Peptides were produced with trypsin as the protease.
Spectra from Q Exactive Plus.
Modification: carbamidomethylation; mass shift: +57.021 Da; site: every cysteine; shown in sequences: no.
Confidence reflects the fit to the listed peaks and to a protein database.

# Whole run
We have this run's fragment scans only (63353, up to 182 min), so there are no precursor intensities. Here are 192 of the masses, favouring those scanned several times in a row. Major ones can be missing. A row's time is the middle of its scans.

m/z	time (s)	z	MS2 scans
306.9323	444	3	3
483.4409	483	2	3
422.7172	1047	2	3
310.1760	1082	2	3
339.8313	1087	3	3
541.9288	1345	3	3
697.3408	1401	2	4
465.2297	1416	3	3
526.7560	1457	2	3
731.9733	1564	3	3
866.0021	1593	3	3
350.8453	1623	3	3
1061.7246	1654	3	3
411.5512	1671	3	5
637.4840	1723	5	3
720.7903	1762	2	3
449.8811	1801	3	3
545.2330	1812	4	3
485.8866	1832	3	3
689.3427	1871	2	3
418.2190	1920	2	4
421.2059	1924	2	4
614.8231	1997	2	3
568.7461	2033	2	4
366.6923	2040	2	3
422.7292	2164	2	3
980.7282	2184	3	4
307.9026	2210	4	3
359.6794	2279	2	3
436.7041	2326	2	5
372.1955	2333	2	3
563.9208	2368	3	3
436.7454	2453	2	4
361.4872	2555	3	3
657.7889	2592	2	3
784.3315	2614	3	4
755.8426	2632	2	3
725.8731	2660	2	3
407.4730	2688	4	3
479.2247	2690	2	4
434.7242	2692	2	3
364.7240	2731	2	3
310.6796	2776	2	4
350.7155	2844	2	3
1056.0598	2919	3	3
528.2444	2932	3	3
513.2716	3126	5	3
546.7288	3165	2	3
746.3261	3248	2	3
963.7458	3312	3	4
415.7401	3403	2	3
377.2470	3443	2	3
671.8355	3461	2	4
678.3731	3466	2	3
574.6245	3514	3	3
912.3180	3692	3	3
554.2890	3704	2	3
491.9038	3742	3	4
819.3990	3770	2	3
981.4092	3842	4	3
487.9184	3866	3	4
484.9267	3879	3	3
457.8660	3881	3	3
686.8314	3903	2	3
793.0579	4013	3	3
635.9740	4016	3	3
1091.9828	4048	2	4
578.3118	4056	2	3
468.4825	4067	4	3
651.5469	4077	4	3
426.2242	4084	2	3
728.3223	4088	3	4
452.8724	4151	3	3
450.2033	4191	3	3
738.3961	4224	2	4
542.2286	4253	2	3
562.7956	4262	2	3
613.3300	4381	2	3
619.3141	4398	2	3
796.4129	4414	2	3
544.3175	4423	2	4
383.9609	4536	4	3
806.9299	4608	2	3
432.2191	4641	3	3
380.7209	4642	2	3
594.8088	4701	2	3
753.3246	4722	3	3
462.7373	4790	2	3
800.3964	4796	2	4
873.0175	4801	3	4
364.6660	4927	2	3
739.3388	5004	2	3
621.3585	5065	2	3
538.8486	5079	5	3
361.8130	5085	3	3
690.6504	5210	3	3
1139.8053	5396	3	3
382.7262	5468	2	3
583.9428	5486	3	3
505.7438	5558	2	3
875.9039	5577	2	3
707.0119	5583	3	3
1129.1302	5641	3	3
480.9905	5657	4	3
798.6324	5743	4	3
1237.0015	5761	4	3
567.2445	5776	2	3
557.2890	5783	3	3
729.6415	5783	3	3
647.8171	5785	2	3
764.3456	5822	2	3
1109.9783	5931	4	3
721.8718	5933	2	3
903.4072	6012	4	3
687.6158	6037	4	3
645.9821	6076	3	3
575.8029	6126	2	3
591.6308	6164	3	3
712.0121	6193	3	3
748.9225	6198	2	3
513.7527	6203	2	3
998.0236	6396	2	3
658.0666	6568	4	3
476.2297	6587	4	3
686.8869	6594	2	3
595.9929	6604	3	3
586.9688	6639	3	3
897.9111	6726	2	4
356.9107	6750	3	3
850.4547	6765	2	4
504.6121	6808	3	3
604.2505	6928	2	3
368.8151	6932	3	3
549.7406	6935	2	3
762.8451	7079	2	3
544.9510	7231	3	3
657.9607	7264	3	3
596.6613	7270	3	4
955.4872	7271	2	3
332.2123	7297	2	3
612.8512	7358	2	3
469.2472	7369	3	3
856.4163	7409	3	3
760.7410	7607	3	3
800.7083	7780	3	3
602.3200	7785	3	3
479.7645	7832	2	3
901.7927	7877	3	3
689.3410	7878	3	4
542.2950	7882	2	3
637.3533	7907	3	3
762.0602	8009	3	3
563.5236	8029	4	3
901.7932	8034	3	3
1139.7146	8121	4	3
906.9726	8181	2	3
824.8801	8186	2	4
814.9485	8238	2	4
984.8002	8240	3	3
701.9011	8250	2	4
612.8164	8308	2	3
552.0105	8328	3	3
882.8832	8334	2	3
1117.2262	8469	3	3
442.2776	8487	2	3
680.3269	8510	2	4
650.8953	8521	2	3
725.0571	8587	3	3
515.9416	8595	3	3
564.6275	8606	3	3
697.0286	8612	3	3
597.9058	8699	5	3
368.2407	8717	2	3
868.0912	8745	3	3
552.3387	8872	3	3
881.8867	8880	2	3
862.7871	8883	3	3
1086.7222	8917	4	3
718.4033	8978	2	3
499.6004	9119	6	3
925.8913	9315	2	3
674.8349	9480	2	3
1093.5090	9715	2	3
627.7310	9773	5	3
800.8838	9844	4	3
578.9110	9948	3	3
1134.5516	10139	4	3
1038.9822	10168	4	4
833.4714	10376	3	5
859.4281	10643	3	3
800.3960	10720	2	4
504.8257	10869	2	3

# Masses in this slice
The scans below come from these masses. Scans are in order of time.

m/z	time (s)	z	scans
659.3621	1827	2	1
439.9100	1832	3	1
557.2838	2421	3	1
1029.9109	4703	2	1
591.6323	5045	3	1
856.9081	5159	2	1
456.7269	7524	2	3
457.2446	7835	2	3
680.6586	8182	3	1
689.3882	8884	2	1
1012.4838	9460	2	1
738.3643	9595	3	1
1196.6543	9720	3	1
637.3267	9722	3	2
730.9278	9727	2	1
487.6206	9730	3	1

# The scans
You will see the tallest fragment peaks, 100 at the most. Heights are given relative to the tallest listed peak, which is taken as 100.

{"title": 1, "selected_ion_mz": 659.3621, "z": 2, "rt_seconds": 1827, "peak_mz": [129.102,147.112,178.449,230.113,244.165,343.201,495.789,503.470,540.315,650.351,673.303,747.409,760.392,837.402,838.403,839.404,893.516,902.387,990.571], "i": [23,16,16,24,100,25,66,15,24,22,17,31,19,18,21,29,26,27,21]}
Top candidate: EPTPPKQPAQPK 0.99
Peak annotations: 147.112 y(1), 244.165 y(2), 540.315 y(5), 893.516 y(8), 990.571 y(9), 495.789 y(9)^2, 650.351 b(6), 129.102 y(1)-H2O, 760.392 b(7)-H2O

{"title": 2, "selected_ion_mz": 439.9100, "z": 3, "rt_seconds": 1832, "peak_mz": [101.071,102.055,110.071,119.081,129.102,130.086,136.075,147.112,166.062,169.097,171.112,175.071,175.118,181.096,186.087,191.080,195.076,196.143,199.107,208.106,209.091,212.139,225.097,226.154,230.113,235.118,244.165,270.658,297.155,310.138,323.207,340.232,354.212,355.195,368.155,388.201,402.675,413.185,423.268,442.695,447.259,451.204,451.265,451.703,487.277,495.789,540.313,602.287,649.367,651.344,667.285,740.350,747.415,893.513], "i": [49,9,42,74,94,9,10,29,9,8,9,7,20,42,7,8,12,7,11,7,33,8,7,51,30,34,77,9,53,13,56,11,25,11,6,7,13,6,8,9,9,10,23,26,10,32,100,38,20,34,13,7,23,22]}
The same neutral mass as scan 1, at another charge and at about the same time. Recurring here: that scan's y(1), y(2), y(5), y(8) and y(9)^2.
Top candidate: EPTPPKQPAQPK 0.90
Peak annotations: 147.112 y(1), 244.165 y(2), 540.313 y(5), 270.658 y(5)^2, 893.513 y(8), 447.259 y(8)^2, 495.789 y(9)^2, 129.102 y(1)-H2O, 130.086 y(1)-NH3, 226.154 y(2)-H2O, 354.212 y(3)-H2O, 355.195 y(3)-NH3, 651.344 y(6)-NH3, 487.277 y(9)-NH3^2, 209.091 b(2)-H2O, 310.138 b(3)-H2O, 102.055 a(1), 199.107 a(2), 297.155 internal QPA, 323.207 internal PPK, 451.265 internal PPKQ, 649.367 internal PTPPKQ, 101.071 immonium Q

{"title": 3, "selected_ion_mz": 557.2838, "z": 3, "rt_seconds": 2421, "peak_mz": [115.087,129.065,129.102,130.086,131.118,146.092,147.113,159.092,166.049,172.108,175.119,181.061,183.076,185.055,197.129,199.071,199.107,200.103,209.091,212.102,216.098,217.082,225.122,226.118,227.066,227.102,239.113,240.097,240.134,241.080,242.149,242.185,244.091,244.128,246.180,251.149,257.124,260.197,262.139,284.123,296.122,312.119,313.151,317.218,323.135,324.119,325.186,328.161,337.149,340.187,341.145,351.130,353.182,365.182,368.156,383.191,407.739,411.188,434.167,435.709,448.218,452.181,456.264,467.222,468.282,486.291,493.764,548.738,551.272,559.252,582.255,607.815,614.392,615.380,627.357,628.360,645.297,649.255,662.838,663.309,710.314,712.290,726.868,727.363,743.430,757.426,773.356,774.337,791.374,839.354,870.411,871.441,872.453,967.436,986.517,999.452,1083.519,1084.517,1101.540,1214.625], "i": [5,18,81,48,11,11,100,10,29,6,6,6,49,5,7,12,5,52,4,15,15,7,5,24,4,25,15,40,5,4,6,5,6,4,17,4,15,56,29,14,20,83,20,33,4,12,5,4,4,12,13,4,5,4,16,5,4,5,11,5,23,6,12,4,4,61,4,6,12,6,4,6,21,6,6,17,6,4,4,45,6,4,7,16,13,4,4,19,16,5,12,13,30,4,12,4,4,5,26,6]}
Top candidate: AQQQIDNEEKPEIK 0.99
Peak annotations: 147.113 y(1), 260.197 y(2), 486.291 y(4), 614.392 y(5), 743.430 y(6), 986.517 y(8), 493.764 y(8)^2, 1101.540 y(9), 551.272 y(9)^2, 1214.625 y(10), 607.815 y(10)^2, 200.103 b(2), 328.161 b(3), 129.102 y(1)-H2O, 130.086 y(1)-NH3, 242.185 y(2)-H2O, 468.282 y(4)-H2O, 1084.517 y(9)-NH3, 662.838 y(11)-H2O^2, 726.868 y(12)-H2O^2, 727.363 y(12)-NH3^2, 183.076 b(2)-NH3, 172.108 a(2), 340.187 internal PEI

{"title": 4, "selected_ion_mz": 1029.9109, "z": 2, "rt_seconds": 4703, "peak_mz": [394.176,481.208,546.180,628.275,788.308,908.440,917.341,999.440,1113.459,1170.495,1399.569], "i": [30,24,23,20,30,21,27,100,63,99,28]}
Top candidate: SDNNDIDNGPVECFSSCK with an M+1 precursor 0.98
Peak annotations: 394.176 y(3), 481.208 y(4), 628.275 y(5), 788.308 y(6), 917.341 y(7), 1170.495 y(10), 1399.569 y(12), 546.180 b(5)

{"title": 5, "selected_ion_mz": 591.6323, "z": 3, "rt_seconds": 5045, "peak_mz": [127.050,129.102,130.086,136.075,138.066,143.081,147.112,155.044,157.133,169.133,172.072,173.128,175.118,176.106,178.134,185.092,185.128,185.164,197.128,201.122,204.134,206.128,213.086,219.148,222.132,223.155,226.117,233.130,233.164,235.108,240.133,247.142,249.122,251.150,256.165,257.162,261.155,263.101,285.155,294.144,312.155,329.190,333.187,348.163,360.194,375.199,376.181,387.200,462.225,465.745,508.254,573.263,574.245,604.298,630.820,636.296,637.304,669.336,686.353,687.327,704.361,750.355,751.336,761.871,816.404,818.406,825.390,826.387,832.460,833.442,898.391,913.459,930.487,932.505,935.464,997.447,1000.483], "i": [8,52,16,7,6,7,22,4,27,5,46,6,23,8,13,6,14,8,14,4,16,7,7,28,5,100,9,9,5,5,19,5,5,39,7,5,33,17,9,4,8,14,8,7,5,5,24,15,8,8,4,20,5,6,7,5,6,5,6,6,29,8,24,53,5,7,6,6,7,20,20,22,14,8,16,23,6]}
Top candidate: HIDFATASPFGGSRPGR 0.99
Peak annotations: 175.118 y(1), 329.190 y(3), 833.442 y(8), 930.487 y(9), 465.745 y(9)^2, 630.820 y(13)^2, 704.361 y(14)^2, 761.871 y(15)^2, 818.406 y(16)^2, 251.150 b(2), 669.336 y(7)-NH3, 816.404 y(8)-NH3, 913.459 y(9)-NH3, 1000.483 y(10)-NH3, 348.163 b(3)-H2O, 825.390 b(8)-H2O, 223.155 a(2), 826.387 b(8)-H2O M+1

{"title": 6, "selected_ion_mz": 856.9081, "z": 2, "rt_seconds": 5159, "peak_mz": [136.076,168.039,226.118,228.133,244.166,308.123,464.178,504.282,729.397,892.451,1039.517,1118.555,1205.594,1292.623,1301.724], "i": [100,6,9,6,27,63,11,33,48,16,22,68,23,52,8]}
Top candidate: SGYLSSPEYPQPYPK 0.99
Peak annotations: 244.166 y(2), 504.282 y(4), 729.397 y(6), 892.451 y(7), 1118.555 y(9), 1205.594 y(10), 1292.623 y(11), 308.123 b(3), 226.118 internal PQ, 136.076 immonium Y

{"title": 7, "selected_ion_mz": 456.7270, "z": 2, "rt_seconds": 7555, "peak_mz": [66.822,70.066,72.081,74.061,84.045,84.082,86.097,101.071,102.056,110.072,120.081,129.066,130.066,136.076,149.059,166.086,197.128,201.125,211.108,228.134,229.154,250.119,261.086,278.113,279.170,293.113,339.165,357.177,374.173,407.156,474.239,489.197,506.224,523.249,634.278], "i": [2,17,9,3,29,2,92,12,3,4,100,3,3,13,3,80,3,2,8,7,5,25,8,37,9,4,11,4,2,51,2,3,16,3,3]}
Top candidate: NYEVQLF 0.95
Peak annotations: 166.086 y(1), 279.170 y(2), 278.113 b(2), 407.156 b(3), 506.224 b(4), 634.278 b(5), 261.086 b(2)-NH3, 489.197 b(4)-NH3, 250.119 a(2), 228.134 internal VQ, 293.113 internal YE, 339.165 internal EVQ-H2O, 357.177 internal EVQ, 72.081 immonium V, 84.045 immonium E-H2O, 86.097 immonium L/I, 101.071 immonium Q, 102.056 immonium E, 120.081 immonium F, 136.076 immonium Y

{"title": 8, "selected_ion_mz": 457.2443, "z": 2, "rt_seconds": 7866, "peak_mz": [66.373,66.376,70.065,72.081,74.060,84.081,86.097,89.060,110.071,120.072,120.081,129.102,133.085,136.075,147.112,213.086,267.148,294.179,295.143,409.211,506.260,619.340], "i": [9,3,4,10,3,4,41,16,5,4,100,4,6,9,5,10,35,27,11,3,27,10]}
Top candidate: FFLPDFK 0.99
Peak annotations: 147.112 y(1), 294.179 y(2), 409.211 y(3), 506.260 y(4), 619.340 y(5), 295.143 b(2), 129.102 y(1)-H2O, 267.148 a(2), 213.086 internal PD, 70.065 immonium P, 84.081 immonium K-NH3, 86.097 immonium L/I, 120.081 immonium F

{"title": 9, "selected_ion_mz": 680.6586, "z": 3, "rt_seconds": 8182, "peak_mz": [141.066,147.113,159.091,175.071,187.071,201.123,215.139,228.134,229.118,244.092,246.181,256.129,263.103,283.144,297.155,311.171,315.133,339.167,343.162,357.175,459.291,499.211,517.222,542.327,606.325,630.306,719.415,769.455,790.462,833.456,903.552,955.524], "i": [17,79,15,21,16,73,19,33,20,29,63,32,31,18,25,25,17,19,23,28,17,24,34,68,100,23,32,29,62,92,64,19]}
Top candidate: SSVQDIFDEGENIM(ox)NVVK 0.99
Peak annotations: 147.113 y(1), 246.181 y(2), 459.291 y(4), 606.325 y(5), 719.415 y(6), 833.456 y(7), 175.071 b(2), 517.222 b(5), 630.306 b(6), 542.327 y(5)-CH4SO, 769.455 y(7)-CH4SO, 955.524 y(9)-CH4SO, 256.129 b(3)-H2O, 499.211 b(5)-H2O, 187.071 internal EG, 201.123 internal DI-CO, 228.134 internal VQ, 229.118 internal DI, 244.092 internal QD, 263.103 internal FD, 343.162 internal VQD, 357.175 internal QDI

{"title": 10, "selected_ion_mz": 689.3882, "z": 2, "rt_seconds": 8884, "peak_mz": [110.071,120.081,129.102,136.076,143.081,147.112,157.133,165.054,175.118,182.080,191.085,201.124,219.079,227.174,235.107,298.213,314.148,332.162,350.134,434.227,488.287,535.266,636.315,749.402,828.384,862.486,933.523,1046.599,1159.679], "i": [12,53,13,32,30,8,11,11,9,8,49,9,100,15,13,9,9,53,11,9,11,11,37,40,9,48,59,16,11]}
Top candidate: SMLLAILTTSAEK 0.99
Peak annotations: 147.112 y(1), 434.227 y(4), 535.266 y(5), 636.315 y(6), 749.402 y(7), 862.486 y(8), 933.523 y(9), 1046.599 y(10), 1159.679 y(11), 219.079 b(2), 332.162 b(3), 129.102 y(1)-H2O, 314.148 b(3)-H2O, 191.085 a(2), 227.174 internal LL, 298.213 internal LLA

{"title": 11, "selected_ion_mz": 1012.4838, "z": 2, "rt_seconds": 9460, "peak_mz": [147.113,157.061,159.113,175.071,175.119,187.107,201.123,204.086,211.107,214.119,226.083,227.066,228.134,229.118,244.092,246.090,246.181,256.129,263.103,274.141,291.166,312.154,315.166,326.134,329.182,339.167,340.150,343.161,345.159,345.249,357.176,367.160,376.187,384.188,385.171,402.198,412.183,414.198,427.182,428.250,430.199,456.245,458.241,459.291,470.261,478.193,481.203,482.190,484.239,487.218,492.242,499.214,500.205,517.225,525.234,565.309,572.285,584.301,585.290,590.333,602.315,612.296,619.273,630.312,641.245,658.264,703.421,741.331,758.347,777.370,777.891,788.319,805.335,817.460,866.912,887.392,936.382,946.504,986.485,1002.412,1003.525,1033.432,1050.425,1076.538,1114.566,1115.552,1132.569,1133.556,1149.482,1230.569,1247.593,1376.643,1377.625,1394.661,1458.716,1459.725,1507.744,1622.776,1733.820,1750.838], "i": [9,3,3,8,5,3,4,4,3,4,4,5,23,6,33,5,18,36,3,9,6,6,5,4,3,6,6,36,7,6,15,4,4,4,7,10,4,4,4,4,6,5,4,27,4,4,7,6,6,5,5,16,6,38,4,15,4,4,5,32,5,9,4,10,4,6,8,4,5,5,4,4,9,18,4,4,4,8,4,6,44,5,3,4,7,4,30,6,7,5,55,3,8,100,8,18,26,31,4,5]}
Against scan 9, the neutral mass is about 16.00 Da lighter. Shared peaks include that scan's b(2), b(5), b(6), y(1), y(2) and y(4). Shifted by that mass: that scan's y(5) to 590.333, y(6) to 703.421, y(7) to 817.460.
Top candidate: SSVQDIFDEGENIMNVVK 0.99
Peak annotations: 147.113 y(1), 246.181 y(2), 345.249 y(3), 459.291 y(4), 590.333 y(5), 703.421 y(6), 817.460 y(7), 946.504 y(8), 1003.525 y(9), 1132.569 y(10), 1247.593 y(11), 1394.661 y(12), 1507.744 y(13), 1622.776 y(14), 1750.838 y(15), 175.071 b(2), 274.141 b(3), 402.198 b(4), 517.225 b(5), 630.312 b(6), 777.370 b(7), 1114.566 y(10)-H2O, 1230.569 y(11)-NH3, 1376.643 y(12)-H2O, 1377.625 y(12)-NH3, 1733.820 y(15)-NH3, 866.912 y(15)-H2O^2, 157.061 b(2)-H2O, 256.129 b(3)-H2O, 384.188 b(4)-H2O, 385.171 b(4)-NH3, 499.214 b(5)-H2O, 612.296 b(6)-H2O, 602.315 a(6), 159.113 internal SV-CO, 187.107 internal SV, 201.123 internal DI-CO, 214.119 internal NV, 228.134 internal VQ, 229.118 internal DI, 244.092 internal QD, 246.090 internal MN, 263.103 internal FD, 315.166 internal SVQ, 343.161 internal VQD, 345.159 internal MNV, 357.176 internal QDI, 376.187 internal DIF, 414.198 internal GENI, 456.245 internal VQDI, 458.241 internal IMNV

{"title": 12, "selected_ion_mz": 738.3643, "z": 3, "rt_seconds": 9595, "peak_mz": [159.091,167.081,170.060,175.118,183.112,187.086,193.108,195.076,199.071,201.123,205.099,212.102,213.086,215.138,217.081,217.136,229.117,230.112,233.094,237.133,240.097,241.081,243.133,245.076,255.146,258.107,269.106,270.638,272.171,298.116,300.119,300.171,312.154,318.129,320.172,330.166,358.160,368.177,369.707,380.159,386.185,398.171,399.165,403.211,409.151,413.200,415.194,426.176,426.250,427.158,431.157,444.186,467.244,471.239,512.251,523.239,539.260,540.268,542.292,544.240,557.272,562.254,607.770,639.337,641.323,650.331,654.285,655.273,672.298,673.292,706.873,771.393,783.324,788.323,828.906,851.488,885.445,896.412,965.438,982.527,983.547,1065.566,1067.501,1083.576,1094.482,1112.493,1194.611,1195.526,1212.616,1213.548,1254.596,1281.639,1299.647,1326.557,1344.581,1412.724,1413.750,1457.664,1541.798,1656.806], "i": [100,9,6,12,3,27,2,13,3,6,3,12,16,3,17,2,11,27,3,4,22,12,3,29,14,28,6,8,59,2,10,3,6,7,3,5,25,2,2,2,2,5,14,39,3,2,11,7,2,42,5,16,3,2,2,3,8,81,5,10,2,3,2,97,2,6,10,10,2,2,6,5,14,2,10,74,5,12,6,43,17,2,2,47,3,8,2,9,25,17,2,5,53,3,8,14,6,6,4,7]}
Top candidate: QEWLDELSETMLVVHMPR 0.99
Peak annotations: 175.118 y(1), 272.171 y(2), 403.211 y(3), 540.268 y(4), 270.638 y(4)^2, 639.337 y(5), 320.172 y(5)^2, 369.707 y(6)^2, 851.488 y(7), 426.250 y(7)^2, 982.527 y(8), 1083.576 y(9), 542.292 y(9)^2, 1212.616 y(10), 1299.647 y(11), 650.331 y(11)^2, 1412.724 y(12), 706.873 y(12)^2, 771.393 y(13)^2, 1656.806 y(14), 828.906 y(14)^2, 885.445 y(15)^2, 258.107 b(2), 444.186 b(3), 557.272 b(4), 672.298 b(5), 255.146 y(2)-NH3, 386.185 y(3)-NH3, 523.239 y(4)-NH3, 1065.566 y(9)-H2O, 1194.611 y(10)-H2O, 1281.639 y(11)-H2O, 641.323 y(11)-H2O^2, 240.097 b(2)-H2O, 241.081 b(2)-NH3, 426.176 b(3)-H2O, 427.158 b(3)-NH3, 539.260 b(4)-H2O, 654.285 b(5)-H2O, 655.273 b(5)-NH3, 783.324 b(6)-H2O, 896.412 b(7)-H2O, 1112.493 b(9)-H2O, 1344.581 b(11)-H2O, 1457.664 b(12)-H2O, 230.112 a(2), 183.112 internal LS-H2O, 199.071 internal SE-H2O, 201.123 internal LS, 205.099 internal TM-CO, 215.138 internal EL-CO, 217.081 internal SE, 229.117 internal LD, 233.094 internal TM, 237.133 internal VH, 243.133 internal EL, 245.076 internal DE, 269.106 internal HM, 300.119 internal SET-H2O, 300.171 internal WL, 312.154 internal ELS-H2O, 318.129 internal SET, 330.166 internal ELS, 358.160 internal LDE, 368.177 internal VHM, 415.194 internal WLD, 467.244 internal VVHM, 544.240 internal EWLD, 159.091 immonium W

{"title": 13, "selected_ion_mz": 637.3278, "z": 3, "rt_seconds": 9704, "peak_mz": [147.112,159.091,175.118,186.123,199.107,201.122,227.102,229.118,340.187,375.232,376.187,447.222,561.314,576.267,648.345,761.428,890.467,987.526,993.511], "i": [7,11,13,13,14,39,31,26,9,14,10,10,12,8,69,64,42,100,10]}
Top candidate: VEFDLAFTPEISWSLR 0.99
Peak annotations: 175.118 y(1), 375.232 y(3), 561.314 y(4), 648.345 y(5), 761.428 y(6), 890.467 y(7), 987.526 y(8), 229.118 b(2), 376.187 b(3), 201.122 a(2), 199.107 internal TP, 227.102 internal PE, 340.187 internal PEI, 447.222 internal FDLA, 159.091 immonium W

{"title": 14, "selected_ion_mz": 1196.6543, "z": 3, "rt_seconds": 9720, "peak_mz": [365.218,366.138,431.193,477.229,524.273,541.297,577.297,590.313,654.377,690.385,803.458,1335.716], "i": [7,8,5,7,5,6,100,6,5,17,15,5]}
Top candidate: LELANIQAELVAKPSVSLEFVTNM(ox)GIIIPDFAK with an M+1 precursor 0.60; or something unlisted 0.40
Peak annotations: 365.218 y(3), 577.297 y(5), 690.385 y(6), 803.458 y(7), 1335.716 y(12), 541.297 b(5), 654.377 b(6), 524.273 b(5)-NH3, 431.193 internal PDFA

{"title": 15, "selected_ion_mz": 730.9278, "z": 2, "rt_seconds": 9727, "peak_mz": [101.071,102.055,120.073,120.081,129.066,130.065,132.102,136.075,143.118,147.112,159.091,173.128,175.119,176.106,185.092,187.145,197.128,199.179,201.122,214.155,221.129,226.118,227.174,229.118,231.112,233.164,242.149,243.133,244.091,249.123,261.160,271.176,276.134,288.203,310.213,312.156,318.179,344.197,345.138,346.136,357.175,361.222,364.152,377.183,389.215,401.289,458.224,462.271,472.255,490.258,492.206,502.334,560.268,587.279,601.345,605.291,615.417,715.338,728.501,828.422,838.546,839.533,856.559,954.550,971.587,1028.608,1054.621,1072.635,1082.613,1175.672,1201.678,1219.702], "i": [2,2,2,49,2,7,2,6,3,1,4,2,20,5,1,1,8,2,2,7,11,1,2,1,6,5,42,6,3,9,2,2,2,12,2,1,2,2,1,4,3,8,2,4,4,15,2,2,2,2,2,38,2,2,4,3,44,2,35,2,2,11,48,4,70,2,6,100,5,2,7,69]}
Top candidate: AGIFTDQLLTLLR 0.99
Peak annotations: 175.119 y(1), 288.203 y(2), 401.289 y(3), 502.334 y(4), 615.417 y(5), 728.501 y(6), 856.559 y(7), 971.587 y(8), 1072.635 y(9), 1219.702 y(10), 129.066 b(2), 242.149 b(3), 389.215 b(4), 605.291 b(6), 271.176 y(2)-NH3, 838.546 y(7)-H2O, 839.533 y(7)-NH3, 1054.621 y(9)-H2O, 601.345 y(10)-H2O^2, 472.255 b(5)-H2O, 587.279 b(6)-H2O, 715.338 b(7)-H2O, 828.422 b(8)-H2O, 101.071 a(2), 214.155 a(3), 361.222 a(4), 199.179 internal LL-CO, 221.129 internal FT-CO, 227.174 internal LL, 231.112 internal FT-H2O, 233.164 internal IF-CO, 244.091 internal DQ, 249.123 internal FT, 261.160 internal IF, 318.179 internal GIF, 345.138 internal TDQ, 346.136 internal FTD-H2O, 357.175 internal DQL, 364.152 internal FTD, 458.224 internal TDQL, 492.206 internal FTDQ, 120.081 immonium F

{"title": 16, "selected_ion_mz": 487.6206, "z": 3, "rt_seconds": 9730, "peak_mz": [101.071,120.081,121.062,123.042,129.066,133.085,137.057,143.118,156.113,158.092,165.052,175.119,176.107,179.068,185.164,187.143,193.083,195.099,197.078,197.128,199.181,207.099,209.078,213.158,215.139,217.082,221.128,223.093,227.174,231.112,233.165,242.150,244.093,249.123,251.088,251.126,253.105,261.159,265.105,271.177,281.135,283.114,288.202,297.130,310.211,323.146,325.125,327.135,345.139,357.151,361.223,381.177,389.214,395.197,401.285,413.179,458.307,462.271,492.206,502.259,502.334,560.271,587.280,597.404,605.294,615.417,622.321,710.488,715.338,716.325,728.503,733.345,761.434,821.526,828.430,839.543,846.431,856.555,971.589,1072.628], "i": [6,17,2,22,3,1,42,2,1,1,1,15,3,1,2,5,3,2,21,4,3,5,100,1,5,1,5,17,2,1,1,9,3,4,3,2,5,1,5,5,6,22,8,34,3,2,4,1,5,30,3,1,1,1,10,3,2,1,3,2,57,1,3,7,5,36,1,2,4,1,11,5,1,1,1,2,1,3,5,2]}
Same neutral mass as scan 15, in a different charge state and at about the same time. The peaks in common include scan 15's y(2), y(3), y(4), y(5), y(6), y(7), y(8) and y(9).
Top candidate: AGIFTDQLLTLLR 0.99
Peak annotations: 175.119 y(1), 288.202 y(2), 401.285 y(3), 502.334 y(4), 615.417 y(5), 728.503 y(6), 856.555 y(7), 971.589 y(8), 1072.628 y(9), 129.066 b(2), 242.150 b(3), 389.214 b(4), 605.294 b(6), 733.345 b(7), 846.431 b(8), 158.092 y(1)-NH3, 271.177 y(2)-NH3, 597.404 y(5)-H2O, 710.488 y(6)-H2O, 839.543 y(7)-NH3, 587.280 b(6)-H2O, 715.338 b(7)-H2O, 716.325 b(7)-NH3, 828.430 b(8)-H2O, 101.071 a(2), 361.223 a(4), 345.139 internal TDQ, 492.206 internal FTDQ, 120.081 immonium F

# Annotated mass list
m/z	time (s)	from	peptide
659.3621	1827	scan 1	EPTPPKQPAQPK
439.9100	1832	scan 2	EPTPPKQPAQPK
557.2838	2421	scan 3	AQQQIDNEEKPEIK
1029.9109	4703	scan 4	SDNNDIDNGPVECFSSCK with an M+1 precursor
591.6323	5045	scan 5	HIDFATASPFGGSRPGR
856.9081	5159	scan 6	SGYLSSPEYPQPYPK
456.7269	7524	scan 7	NYEVQLF
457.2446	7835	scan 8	FFLPDFK
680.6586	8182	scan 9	SSVQDIFDEGENIM(ox)NVVK
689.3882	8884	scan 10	SMLLAILTTSAEK
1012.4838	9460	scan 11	SSVQDIFDEGENIMNVVK
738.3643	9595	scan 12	QEWLDELSETMLVVHMPR
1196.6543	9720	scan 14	LELANIQAELVAKPSVSLEFVTNM(ox)GIIIPDFAK with an M+1 precursor (uncertain)
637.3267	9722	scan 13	VEFDLAFTPEISWSLR
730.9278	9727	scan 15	AGIFTDQLLTLLR
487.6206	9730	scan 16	AGIFTDQLLTLLR